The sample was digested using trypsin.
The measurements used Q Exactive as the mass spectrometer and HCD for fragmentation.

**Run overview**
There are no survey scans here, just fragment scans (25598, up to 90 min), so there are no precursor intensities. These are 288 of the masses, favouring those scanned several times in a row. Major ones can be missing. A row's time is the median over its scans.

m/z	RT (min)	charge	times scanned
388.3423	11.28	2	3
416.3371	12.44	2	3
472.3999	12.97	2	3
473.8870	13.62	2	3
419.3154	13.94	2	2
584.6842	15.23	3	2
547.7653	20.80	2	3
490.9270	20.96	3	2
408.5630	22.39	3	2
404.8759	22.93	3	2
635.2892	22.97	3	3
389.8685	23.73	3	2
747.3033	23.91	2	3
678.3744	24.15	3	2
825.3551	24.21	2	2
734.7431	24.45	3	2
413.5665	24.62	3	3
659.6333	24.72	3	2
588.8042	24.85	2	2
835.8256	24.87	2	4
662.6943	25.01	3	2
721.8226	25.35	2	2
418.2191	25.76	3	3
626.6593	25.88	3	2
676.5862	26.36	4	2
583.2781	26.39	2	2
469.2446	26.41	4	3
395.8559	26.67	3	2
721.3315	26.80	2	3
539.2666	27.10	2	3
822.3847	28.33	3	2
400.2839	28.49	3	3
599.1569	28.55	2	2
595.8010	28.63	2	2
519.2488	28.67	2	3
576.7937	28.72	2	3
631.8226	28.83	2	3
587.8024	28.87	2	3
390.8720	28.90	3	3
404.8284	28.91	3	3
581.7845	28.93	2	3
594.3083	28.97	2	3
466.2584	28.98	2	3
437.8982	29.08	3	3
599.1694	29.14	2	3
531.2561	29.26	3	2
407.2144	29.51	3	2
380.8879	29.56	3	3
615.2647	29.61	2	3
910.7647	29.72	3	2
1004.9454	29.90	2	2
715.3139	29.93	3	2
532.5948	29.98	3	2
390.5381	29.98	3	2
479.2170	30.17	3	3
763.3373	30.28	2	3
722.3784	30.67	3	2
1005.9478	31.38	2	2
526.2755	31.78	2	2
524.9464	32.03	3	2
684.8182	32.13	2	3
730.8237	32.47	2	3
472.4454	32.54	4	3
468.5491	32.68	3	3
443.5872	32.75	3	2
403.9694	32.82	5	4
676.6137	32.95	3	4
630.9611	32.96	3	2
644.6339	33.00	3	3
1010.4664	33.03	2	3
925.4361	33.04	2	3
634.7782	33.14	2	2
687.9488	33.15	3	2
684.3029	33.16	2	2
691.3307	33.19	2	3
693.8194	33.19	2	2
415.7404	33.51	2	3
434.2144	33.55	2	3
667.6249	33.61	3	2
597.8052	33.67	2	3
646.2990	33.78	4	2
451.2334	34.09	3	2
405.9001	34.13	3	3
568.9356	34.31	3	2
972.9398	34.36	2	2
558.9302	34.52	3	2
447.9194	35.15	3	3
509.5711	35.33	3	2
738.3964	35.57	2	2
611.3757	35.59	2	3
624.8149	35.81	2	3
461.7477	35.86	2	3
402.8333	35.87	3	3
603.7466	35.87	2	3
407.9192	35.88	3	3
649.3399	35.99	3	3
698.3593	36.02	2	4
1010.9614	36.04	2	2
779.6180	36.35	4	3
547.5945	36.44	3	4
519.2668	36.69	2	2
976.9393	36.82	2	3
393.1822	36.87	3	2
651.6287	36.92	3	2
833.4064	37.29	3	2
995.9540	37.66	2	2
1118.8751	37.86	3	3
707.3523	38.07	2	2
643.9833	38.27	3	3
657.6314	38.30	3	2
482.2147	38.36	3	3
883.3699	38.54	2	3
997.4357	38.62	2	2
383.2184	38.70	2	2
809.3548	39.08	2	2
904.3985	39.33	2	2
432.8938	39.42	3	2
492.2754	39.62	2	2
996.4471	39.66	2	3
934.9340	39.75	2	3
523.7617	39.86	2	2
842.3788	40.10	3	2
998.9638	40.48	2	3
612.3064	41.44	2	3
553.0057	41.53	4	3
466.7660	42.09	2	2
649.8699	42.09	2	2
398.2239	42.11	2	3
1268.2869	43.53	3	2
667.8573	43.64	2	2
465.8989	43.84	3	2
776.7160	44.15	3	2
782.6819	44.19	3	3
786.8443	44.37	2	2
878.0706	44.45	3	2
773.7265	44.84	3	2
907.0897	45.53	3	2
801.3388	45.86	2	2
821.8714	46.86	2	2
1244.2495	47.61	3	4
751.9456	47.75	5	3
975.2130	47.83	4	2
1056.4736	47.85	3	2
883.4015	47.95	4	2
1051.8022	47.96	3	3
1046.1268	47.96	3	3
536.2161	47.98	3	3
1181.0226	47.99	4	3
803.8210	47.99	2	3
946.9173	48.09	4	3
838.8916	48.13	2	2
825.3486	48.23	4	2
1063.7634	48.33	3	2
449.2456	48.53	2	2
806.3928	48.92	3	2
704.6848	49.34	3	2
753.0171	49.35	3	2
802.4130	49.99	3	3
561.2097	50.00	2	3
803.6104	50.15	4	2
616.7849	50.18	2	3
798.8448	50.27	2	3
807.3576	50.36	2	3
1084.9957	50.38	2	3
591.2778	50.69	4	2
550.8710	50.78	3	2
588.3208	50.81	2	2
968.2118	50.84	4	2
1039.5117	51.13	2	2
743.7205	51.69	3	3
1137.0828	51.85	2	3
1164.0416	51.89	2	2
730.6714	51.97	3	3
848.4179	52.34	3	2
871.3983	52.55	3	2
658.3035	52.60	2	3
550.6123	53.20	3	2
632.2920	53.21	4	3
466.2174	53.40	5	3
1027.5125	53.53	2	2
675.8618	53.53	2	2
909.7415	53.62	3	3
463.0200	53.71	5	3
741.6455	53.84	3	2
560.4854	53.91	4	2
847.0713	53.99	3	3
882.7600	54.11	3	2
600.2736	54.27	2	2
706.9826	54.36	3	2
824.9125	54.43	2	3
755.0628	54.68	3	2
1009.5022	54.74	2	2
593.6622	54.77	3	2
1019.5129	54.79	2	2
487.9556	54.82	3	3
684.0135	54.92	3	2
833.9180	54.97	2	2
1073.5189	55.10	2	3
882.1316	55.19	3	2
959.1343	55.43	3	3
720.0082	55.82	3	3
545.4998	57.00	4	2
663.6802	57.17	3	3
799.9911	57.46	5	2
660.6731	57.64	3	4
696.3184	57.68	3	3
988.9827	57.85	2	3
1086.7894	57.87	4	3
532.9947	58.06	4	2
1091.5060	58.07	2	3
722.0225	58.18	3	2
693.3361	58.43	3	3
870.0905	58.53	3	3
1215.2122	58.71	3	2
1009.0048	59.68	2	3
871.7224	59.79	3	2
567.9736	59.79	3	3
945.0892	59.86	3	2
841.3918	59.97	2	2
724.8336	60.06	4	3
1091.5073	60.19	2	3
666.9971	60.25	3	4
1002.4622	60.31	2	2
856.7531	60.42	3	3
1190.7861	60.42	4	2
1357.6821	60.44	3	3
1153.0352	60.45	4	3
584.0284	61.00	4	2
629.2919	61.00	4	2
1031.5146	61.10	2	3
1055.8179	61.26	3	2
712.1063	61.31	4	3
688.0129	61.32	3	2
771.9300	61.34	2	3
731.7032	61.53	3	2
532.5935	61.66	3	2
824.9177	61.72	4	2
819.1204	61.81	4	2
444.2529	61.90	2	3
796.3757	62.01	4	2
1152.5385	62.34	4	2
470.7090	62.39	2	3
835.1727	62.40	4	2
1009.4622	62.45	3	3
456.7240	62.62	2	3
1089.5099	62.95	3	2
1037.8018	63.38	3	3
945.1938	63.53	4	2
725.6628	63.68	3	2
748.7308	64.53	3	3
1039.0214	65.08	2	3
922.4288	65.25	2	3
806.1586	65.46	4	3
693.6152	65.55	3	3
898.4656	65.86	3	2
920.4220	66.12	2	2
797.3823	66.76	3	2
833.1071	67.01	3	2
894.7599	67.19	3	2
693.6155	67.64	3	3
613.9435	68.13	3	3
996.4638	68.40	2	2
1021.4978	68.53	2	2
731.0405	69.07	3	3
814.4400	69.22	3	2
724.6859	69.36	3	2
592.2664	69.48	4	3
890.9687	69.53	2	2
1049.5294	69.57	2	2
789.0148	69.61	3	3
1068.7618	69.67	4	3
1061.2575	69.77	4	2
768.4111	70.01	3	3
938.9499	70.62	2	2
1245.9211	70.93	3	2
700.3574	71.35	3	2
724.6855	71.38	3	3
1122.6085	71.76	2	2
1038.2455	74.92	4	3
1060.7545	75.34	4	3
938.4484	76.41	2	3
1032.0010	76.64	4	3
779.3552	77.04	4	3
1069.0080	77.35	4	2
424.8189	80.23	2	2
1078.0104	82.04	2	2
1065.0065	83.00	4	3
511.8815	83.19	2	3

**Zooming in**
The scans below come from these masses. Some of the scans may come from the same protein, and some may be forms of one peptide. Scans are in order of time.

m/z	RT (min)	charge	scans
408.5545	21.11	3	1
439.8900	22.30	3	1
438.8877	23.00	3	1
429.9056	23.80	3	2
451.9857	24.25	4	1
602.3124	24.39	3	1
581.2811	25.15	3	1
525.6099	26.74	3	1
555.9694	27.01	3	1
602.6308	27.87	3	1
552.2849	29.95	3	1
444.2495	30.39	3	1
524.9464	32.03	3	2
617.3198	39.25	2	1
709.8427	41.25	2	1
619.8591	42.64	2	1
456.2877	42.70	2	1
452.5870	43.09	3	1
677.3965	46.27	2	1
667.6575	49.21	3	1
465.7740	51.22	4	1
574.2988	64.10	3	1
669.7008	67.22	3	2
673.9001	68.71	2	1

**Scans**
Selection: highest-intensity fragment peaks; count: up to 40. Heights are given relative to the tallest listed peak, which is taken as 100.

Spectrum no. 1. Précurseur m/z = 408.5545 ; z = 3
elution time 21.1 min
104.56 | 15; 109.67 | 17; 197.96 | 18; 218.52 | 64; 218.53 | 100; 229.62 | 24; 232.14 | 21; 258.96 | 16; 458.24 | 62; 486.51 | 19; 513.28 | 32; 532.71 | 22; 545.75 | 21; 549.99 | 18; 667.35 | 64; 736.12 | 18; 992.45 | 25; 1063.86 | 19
Match: IRQDPGVPEGR (prob. 90%)
Assignments:
m/z 232.14: y2
m/z 458.24: y4
m/z 229.62: y4^2+
m/z 513.28: b4
m/z 667.35: b6

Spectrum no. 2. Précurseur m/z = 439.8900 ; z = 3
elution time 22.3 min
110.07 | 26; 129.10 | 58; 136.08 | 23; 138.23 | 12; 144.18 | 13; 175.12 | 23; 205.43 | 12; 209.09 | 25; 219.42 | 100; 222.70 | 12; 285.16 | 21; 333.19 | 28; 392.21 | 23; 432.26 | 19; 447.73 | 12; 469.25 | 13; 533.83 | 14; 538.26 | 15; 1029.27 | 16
Match: NKYEVDHVTGR (prob. 98%)
Assignments:
m/z 175.12: y1
m/z 333.19: y3
m/z 432.26: y4
m/z 285.16: y5^2+
m/z 392.21: y7^2+
m/z 538.26: y9^2+
m/z 447.73: y8-18^2+
m/z 110.07: Imm-H
m/z 136.08: Imm-Y

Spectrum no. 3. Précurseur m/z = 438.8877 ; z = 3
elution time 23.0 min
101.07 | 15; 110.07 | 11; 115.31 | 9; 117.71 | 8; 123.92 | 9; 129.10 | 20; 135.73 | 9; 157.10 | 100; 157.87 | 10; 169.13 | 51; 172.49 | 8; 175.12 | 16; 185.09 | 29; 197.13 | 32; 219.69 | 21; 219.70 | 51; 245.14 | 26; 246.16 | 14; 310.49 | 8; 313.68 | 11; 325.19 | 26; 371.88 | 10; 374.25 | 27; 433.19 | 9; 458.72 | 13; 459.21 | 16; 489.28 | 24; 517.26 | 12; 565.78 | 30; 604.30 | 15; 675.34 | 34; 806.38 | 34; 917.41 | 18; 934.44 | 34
Match: SPPVQMADDKAR (prob. 99%)
Assignments:
m/z 175.12: y1
m/z 246.16: y2
m/z 374.25: y3
m/z 489.28: y4
m/z 245.14: y4^2+
m/z 604.30: y5
m/z 675.34: y6
m/z 806.38: y7
m/z 934.44: y8
m/z 517.26: y9^2+
m/z 565.78: y10^2+
m/z 185.09: b2
m/z 917.41: y8-17
m/z 458.72: y8-18^2+
m/z 459.21: y8-17^2+
m/z 157.10: a2
m/z 169.13: int. PV-28
m/z 197.13: int. PV
m/z 325.19: int. PVQ
m/z 101.07: Imm-Q

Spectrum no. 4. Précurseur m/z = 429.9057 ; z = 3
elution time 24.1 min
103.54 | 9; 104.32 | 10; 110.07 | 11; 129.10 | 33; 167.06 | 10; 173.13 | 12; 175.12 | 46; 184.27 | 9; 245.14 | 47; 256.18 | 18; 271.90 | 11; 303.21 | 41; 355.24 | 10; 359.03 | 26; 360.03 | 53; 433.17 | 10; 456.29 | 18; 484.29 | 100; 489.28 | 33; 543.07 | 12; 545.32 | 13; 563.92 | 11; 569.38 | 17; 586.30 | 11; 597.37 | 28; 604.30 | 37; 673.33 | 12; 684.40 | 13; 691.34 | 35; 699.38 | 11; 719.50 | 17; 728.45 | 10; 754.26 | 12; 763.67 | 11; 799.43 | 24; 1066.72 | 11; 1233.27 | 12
Match: TREALLDKADR (prob. 70%) / other (prob. 30%)
Assignments:
m/z 175.12: y1
m/z 489.28: y4
m/z 245.14: y4^2+
m/z 604.30: y5
m/z 684.40: b6
m/z 799.43: b7
m/z 586.30: y5-18
m/z 699.38: y6-18

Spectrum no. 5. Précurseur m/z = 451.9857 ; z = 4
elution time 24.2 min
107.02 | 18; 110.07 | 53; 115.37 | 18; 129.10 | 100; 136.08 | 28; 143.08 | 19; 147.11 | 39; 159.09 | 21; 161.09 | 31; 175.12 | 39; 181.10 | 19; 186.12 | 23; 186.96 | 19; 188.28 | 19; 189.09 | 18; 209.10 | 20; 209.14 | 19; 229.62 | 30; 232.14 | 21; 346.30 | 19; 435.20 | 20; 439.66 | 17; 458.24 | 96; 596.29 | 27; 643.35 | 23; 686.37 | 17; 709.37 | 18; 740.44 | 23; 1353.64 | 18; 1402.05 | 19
Match: TSGGRHPVSPWGKPEGR (prob. 90%)
Assignments:
m/z 175.12: y1
m/z 232.14: y2
m/z 181.10: y3^2+
m/z 458.24: y4
m/z 229.62: y4^2+
m/z 643.35: y6
m/z 189.09: b2
m/z 596.29: b6
m/z 161.09: a2
m/z 186.12: int. GK
m/z 110.07: Imm-H
m/z 159.09: Imm-W

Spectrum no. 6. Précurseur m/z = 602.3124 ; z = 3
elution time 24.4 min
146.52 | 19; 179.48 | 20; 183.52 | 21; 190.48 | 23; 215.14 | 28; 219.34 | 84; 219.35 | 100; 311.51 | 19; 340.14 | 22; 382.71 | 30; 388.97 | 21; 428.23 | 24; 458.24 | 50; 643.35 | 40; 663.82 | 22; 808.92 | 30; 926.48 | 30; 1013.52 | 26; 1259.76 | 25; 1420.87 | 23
Match: TSGGRHPVSPWGKPEGR (prob. 90%)
Assignments:
m/z 458.24: y4
m/z 643.35: y6
m/z 926.48: y8
m/z 1013.52: y9
m/z 808.92: y15^2+

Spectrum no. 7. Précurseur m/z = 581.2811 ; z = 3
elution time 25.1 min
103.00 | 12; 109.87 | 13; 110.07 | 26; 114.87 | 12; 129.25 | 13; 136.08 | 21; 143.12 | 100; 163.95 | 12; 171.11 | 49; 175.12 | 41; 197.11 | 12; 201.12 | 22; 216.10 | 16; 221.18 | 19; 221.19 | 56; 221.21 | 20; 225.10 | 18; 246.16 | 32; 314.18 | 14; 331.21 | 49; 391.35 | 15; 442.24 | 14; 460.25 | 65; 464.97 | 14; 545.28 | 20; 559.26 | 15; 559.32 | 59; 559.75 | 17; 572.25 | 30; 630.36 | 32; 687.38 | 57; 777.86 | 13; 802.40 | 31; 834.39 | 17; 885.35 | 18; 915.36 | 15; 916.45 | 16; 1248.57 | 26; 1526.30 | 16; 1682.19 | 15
Match: AVVSHTC[Carbamidomethyl]ANDGAVEGVR (prob. 99%)
Assignments:
m/z 175.12: y1
m/z 331.21: y3
m/z 460.25: y4
m/z 559.32: y5
m/z 630.36: y6
m/z 687.38: y7
m/z 802.40: y8
m/z 916.45: y9
m/z 1248.57: y12
m/z 171.11: b2
m/z 314.18: y3-17
m/z 442.24: y4-18
m/z 777.86: y15-17^2+
m/z 143.12: a2
m/z 225.10: int. SH
m/z 110.07: Imm-H

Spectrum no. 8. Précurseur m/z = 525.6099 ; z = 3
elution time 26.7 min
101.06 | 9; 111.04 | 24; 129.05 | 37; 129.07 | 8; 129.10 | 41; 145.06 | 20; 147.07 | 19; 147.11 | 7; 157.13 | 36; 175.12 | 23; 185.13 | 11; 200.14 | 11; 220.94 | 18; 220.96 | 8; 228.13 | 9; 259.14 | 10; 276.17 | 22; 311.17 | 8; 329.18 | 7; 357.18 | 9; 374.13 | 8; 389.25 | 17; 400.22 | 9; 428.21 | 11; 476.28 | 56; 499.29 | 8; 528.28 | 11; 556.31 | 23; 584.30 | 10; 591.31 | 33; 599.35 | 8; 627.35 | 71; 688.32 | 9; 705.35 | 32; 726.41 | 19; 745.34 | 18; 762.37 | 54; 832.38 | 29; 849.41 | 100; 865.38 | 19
Match: AKEAVGAVSGNDSLTR (prob. 99%)
Assignments:
m/z 175.12: y1
m/z 276.17: y2
m/z 389.25: y3
m/z 476.28: y4
m/z 591.31: y5
m/z 705.35: y6
m/z 762.37: y7
m/z 849.41: y8
m/z 200.14: b2
m/z 329.18: b3
m/z 400.22: b4
m/z 499.29: b5
m/z 556.31: b6
m/z 627.35: b7
m/z 726.41: b8
m/z 259.14: y2-17
m/z 688.32: y6-17
m/z 745.34: y7-17
m/z 832.38: y8-17
m/z 311.17: b3-18
m/z 599.35: a7
m/z 129.07: int. GA
m/z 145.06: int. SG
m/z 228.13: int. AVG
m/z 357.18: int. EAVG
m/z 374.13: int. SGND

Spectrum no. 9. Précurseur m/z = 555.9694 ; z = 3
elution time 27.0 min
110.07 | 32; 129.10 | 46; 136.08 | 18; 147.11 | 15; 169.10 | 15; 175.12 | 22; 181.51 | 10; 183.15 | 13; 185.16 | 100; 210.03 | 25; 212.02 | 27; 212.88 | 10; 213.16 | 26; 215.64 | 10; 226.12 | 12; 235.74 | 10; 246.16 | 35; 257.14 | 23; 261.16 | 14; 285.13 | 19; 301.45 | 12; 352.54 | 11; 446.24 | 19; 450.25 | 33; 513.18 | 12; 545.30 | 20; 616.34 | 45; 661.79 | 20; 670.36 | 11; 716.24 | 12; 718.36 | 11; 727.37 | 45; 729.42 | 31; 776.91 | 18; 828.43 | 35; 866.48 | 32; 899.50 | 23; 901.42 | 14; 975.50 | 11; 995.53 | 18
Match: IVDTNKEHLAVAEAR (prob. 99%)
Assignments:
m/z 175.12: y1
m/z 246.16: y2
m/z 446.24: y4
m/z 545.30: y5
m/z 616.34: y6
m/z 729.42: y7
m/z 866.48: y8
m/z 995.53: y9
m/z 727.37: y13^2+
m/z 776.91: y14^2+
m/z 213.16: b2
m/z 718.36: y13-18^2+
m/z 185.16: a2
m/z 110.07: Imm-H

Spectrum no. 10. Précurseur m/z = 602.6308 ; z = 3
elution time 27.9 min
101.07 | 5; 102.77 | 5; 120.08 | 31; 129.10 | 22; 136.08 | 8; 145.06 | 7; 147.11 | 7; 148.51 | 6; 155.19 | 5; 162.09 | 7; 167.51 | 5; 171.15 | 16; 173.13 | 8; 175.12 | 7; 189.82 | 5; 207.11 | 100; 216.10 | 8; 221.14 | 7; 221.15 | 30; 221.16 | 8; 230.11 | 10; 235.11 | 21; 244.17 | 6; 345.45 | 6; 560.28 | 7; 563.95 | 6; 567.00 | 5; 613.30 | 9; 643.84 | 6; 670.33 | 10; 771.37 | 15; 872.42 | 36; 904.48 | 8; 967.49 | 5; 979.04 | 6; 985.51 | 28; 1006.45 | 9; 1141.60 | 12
Match: SFSGSQAGVITTGSHGNAK (prob. 90%)
Assignments:
m/z 147.11: y1
m/z 613.30: y6
m/z 670.33: y7
m/z 771.37: y8
m/z 872.42: y9
m/z 985.51: y10
m/z 1141.60: y12
m/z 235.11: b2
m/z 129.10: y1-18
m/z 967.49: y10-18
m/z 207.11: a2
m/z 145.06: int. SG
m/z 216.10: int. SQ
m/z 101.07: Imm-Q
m/z 120.08: Imm-F

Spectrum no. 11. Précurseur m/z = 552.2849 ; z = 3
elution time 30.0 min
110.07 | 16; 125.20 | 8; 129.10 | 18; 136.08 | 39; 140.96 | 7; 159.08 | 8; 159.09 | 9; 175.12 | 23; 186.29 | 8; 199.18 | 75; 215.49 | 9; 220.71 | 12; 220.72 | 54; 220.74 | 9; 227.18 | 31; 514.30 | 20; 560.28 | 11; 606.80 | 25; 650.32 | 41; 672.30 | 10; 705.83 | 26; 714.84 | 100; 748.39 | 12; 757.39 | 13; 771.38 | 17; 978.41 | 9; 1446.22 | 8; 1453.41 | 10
Match: LLESPSRDGGEPIER (prob. 99%)
Assignments:
m/z 175.12: y1
m/z 514.30: y4
m/z 757.39: y7
m/z 606.80: y11^2+
m/z 650.32: y12^2+
m/z 714.84: y13^2+
m/z 771.38: y14^2+
m/z 227.18: b2
m/z 705.83: y13-18^2+
m/z 199.18: a2

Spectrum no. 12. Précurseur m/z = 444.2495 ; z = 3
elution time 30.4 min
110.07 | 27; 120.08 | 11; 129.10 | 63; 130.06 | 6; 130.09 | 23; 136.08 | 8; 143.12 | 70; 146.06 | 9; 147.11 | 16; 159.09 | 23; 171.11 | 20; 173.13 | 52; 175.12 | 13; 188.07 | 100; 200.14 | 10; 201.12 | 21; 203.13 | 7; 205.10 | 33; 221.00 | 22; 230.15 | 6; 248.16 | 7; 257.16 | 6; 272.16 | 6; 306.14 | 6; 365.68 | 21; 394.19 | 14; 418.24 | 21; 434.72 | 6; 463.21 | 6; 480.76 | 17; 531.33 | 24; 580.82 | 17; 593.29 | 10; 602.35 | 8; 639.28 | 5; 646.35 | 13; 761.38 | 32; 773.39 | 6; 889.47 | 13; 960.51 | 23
Match: AVTVAKDDLGSVR (prob. 99%)
Assignments:
m/z 175.12: y1
m/z 418.24: y4
m/z 531.33: y5
m/z 646.35: y6
m/z 761.38: y7
m/z 889.47: y8
m/z 960.51: y9
m/z 480.76: y9^2+
m/z 580.82: y11^2+
m/z 171.11: b2
m/z 272.16: b3
m/z 257.16: y2-17
m/z 143.12: a2

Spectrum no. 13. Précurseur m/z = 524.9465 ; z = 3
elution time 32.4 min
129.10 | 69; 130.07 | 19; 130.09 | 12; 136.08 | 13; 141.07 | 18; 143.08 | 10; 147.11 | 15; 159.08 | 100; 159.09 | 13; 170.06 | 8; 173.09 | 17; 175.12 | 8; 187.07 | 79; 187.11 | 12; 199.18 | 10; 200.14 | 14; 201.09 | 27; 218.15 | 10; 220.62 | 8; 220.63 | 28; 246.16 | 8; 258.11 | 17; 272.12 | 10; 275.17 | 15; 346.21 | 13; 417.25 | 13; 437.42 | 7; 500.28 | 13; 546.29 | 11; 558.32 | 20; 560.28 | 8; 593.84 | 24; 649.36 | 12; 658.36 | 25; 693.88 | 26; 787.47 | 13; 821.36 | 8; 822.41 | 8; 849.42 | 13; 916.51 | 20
Match: DAAEAAKEKLEAAGAK (prob. 99%)
Assignments:
m/z 147.11: y1
m/z 218.15: y2
m/z 275.17: y3
m/z 346.21: y4
m/z 417.25: y5
m/z 546.29: y6
m/z 787.47: y8
m/z 916.51: y9
m/z 558.32: y11^2+
m/z 593.84: y12^2+
m/z 658.36: y13^2+
m/z 693.88: y14^2+
m/z 187.07: b2
m/z 258.11: b3
m/z 129.10: y1-18
m/z 130.09: y1-17
m/z 200.14: y2-18
m/z 649.36: y13-18^2+
m/z 159.08: a2
m/z 143.08: int. AA
m/z 173.09: int. AE-28
m/z 201.09: int. AE
m/z 272.12: int. AAE

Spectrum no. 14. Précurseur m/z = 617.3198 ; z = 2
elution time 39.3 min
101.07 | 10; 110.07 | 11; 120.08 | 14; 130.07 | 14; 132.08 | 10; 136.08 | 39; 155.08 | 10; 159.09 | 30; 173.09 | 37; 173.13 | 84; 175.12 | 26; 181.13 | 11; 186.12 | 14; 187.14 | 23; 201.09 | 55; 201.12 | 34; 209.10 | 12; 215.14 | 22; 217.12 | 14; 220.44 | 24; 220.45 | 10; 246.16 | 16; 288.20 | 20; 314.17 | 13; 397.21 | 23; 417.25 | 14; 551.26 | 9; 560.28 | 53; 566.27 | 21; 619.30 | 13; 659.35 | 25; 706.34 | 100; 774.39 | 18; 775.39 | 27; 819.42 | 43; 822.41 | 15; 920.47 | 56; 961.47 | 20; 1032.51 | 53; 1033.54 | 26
Match: AELTISSDEIR (prob. 99%)
Assignments:
m/z 175.12: y1
m/z 288.20: y2
m/z 417.25: y3
m/z 619.30: y5
m/z 706.34: y6
m/z 819.42: y7
m/z 920.47: y8
m/z 201.09: b2
m/z 314.17: b3
m/z 397.21: b4-18
m/z 173.09: a2

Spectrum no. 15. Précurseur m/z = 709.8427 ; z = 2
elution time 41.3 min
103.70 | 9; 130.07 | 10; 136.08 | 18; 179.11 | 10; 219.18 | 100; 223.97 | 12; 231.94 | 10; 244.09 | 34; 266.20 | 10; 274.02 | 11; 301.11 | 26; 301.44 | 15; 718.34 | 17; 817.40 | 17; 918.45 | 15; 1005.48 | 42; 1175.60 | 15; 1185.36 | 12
Match: NEGLSTVDELEGR (prob. 99%)
Assignments:
m/z 718.34: y6
m/z 817.40: y7
m/z 918.45: y8
m/z 1005.48: y9
m/z 1175.60: y11
m/z 244.09: b2
m/z 301.11: b3

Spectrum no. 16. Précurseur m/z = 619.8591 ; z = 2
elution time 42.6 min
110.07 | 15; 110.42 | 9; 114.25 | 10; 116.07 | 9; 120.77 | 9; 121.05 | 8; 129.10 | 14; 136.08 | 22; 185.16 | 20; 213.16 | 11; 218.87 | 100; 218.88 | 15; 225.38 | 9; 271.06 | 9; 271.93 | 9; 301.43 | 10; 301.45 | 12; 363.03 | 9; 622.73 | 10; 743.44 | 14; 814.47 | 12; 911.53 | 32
Match: IVDPATGLTVPR (prob. 90%)
Assignments:
m/z 743.44: y7
m/z 814.47: y8
m/z 911.53: y9
m/z 213.16: b2
m/z 185.16: a2

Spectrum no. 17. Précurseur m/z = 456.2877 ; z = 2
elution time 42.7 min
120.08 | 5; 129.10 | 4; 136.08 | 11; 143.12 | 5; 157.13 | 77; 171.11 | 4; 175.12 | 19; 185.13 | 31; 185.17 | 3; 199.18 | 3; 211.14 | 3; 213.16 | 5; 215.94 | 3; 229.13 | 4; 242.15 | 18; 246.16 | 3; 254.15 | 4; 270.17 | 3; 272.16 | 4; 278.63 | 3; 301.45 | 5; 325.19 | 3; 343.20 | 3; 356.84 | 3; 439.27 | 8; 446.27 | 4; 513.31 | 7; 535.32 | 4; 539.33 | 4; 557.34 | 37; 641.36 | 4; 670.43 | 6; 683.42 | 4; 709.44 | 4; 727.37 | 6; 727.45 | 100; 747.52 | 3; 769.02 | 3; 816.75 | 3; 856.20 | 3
Match: ALGLTPLAR (prob. 99%)
Assignments:
m/z 175.12: y1
m/z 246.16: y2
m/z 557.34: y5
m/z 670.43: y6
m/z 727.45: y7
m/z 185.13: b2
m/z 242.15: b3
m/z 229.13: y2-17
m/z 439.27: y4-17
m/z 539.33: y5-18
m/z 270.17: y5-18^2+
m/z 709.44: y7-18
m/z 535.32: b6-18
m/z 157.13: a2
m/z 143.12: int. LG-28
m/z 171.11: int. LG
m/z 211.14: int. PL
m/z 254.15: int. GLT-18
m/z 272.16: int. GLT

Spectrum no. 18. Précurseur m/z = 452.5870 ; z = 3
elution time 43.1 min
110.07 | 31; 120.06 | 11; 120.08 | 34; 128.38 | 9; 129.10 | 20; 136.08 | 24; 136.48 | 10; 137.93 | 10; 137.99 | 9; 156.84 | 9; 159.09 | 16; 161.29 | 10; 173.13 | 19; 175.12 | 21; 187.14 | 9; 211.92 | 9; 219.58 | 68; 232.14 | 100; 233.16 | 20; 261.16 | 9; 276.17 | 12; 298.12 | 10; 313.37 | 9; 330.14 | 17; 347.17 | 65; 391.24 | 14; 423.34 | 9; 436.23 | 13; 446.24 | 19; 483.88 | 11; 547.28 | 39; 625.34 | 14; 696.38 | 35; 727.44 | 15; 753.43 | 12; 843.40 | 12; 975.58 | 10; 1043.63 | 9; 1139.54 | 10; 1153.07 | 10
Match: LFLHGGAITVN[Deamidated]GR (prob. 99%)
Assignments:
m/z 175.12: y1
m/z 232.14: y2
m/z 347.17: y3
m/z 446.24: y4
m/z 547.28: y5
m/z 261.16: b2
m/z 625.34: b6
m/z 696.38: b7
m/z 330.14: y3-17
m/z 233.16: a2
m/z 110.07: Imm-H
m/z 120.08: Imm-F

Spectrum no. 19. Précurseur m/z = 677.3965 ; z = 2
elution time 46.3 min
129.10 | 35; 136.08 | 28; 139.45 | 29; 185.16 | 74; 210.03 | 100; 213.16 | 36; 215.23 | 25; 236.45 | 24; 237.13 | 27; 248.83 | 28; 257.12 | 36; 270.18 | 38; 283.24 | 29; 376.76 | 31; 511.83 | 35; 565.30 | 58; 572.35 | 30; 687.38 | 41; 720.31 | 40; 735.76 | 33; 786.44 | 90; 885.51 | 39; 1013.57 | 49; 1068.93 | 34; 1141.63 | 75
Match: VLGAQVVDANVLR (prob. 99%)
Assignments:
m/z 572.35: y5
m/z 687.38: y6
m/z 786.44: y7
m/z 885.51: y8
m/z 1013.57: y9
m/z 1141.63: y11
m/z 213.16: b2
m/z 270.18: b3
m/z 185.16: a2
m/z 257.12: int. GAQ

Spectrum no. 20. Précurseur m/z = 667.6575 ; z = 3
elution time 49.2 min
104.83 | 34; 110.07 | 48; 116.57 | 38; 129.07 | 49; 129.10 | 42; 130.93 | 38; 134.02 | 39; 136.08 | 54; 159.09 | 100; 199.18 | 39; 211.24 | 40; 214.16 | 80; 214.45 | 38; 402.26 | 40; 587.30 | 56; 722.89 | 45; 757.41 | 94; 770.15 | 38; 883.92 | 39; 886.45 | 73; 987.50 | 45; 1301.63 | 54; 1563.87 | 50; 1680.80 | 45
Match: QIGSWQAGDATEGLAHFGR (prob. 90%)
Assignments:
m/z 116.57: y2^2+
m/z 587.30: y5
m/z 757.41: y7
m/z 886.45: y8
m/z 987.50: y9
m/z 1301.63: y13
m/z 214.16: a2
m/z 129.07: int. AG
m/z 110.07: Imm-H
m/z 159.09: Imm-W

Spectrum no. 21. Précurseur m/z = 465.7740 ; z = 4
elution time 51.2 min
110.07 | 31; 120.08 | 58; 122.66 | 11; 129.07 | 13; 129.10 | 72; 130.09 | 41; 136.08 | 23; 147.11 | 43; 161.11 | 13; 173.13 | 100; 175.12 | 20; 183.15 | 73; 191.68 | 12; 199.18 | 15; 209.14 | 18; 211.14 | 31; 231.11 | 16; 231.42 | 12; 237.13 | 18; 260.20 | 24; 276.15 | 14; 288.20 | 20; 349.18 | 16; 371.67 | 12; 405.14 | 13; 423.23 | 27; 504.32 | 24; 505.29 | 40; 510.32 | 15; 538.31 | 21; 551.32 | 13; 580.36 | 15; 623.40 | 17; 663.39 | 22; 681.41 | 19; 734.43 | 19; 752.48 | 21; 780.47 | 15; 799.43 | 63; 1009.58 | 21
Match: AGVRPGLTVPITFKFEK (prob. 99%)
Assignments:
m/z 147.11: y1
m/z 276.15: y2
m/z 423.23: y3
m/z 551.32: y4
m/z 799.43: y6
m/z 1009.58: y8
m/z 505.29: y8^2+
m/z 129.07: b2
m/z 538.31: b6
m/z 129.10: y1-18
m/z 130.09: y1-17
m/z 681.41: y12-18^2+
m/z 734.43: b8-18
m/z 120.08: Imm-F

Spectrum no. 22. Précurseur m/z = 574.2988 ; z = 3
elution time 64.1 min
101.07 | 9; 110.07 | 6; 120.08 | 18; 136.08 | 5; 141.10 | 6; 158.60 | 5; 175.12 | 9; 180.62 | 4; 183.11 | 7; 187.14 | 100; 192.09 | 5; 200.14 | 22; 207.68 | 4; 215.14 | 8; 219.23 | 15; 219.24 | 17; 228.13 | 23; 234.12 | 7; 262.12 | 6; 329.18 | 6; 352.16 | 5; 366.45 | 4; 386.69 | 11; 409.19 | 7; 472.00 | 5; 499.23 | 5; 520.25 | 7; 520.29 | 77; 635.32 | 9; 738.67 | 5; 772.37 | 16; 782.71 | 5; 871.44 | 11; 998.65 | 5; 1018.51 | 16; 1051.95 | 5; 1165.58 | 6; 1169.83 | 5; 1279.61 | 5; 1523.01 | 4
Match: TLNINFFVHDPFTR (prob. 99%)
Assignments:
m/z 175.12: y1
m/z 520.29: y4
m/z 635.32: y5
m/z 772.37: y6
m/z 386.69: y6^2+
m/z 871.44: y7
m/z 1018.51: y8
m/z 1165.58: y9
m/z 1279.61: y10
m/z 215.14: b2
m/z 329.18: b3
m/z 187.14: a2
m/z 200.14: int. LN-28
m/z 228.13: int. LN
m/z 234.12: int. NF-28
m/z 262.12: int. NF
m/z 352.16: int. VHD
m/z 409.19: int. NFF
m/z 499.23: int. FVHD
m/z 110.07: Imm-H
m/z 120.08: Imm-F

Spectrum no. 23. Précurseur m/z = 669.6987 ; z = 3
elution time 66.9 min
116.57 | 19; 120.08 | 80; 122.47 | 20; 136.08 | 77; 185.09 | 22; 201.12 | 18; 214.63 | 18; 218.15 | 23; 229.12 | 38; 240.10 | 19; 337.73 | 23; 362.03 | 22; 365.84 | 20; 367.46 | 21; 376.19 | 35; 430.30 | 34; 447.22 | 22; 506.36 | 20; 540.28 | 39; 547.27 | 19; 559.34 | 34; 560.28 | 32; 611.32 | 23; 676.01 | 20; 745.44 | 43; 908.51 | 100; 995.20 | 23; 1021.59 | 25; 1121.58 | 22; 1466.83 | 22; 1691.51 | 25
Match: LDFAPSLGNAIYSVELVAK (prob. 99%)
Assignments:
m/z 218.15: y2
m/z 430.30: y4
m/z 559.34: y5
m/z 745.44: y7
m/z 908.51: y8
m/z 1021.59: y9
m/z 229.12: b2
m/z 376.19: b3
m/z 447.22: b4
m/z 201.12: a2
m/z 185.09: int. PS
m/z 540.28: int. PSLGNA
m/z 120.08: Imm-F
m/z 136.08: Imm-Y

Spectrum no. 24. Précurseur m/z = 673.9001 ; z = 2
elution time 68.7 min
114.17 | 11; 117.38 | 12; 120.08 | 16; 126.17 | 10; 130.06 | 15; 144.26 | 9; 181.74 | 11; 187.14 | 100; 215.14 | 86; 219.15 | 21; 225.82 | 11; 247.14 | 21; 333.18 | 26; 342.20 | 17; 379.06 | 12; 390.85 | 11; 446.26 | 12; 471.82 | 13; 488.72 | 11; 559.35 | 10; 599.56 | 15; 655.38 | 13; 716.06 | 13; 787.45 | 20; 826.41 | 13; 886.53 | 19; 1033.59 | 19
Match: TLVFVIDLLDAK (prob. 99%)
Assignments:
m/z 333.18: y3
m/z 446.26: y4
m/z 559.35: y5
m/z 787.45: y7
m/z 886.53: y8
m/z 1033.59: y9
m/z 215.14: b2
m/z 187.14: a2
m/z 219.15: int. VF-28
m/z 247.14: int. VF
m/z 342.20: int. IDL
m/z 120.08: Imm-F

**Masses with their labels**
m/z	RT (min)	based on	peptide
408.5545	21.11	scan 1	IRQDPGVPEGR
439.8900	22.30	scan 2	NKYEVDHVTGR
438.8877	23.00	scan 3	SPPVQMADDKAR
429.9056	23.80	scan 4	TREALLDKADR (uncertain)
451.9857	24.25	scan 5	TSGGRHPVSPWGKPEGR
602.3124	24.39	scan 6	TSGGRHPVSPWGKPEGR
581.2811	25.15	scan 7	AVVSHTC[Carbamidomethyl]ANDGAVEGVR
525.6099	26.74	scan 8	AKEAVGAVSGNDSLTR
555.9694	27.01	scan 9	IVDTNKEHLAVAEAR
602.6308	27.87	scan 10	SFSGSQAGVITTGSHGNAK
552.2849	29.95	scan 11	LLESPSRDGGEPIER
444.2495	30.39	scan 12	AVTVAKDDLGSVR
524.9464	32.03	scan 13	DAAEAAKEKLEAAGAK
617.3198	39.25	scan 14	AELTISSDEIR
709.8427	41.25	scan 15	NEGLSTVDELEGR
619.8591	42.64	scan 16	IVDPATGLTVPR
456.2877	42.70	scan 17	ALGLTPLAR
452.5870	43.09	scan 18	LFLHGGAITVN[Deamidated]GR
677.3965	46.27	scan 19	VLGAQVVDANVLR
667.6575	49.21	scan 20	QIGSWQAGDATEGLAHFGR
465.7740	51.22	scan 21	AGVRPGLTVPITFKFEK
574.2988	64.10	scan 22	TLNINFFVHDPFTR
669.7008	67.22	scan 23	LDFAPSLGNAIYSVELVAK
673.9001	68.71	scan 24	TLVFVIDLLDAK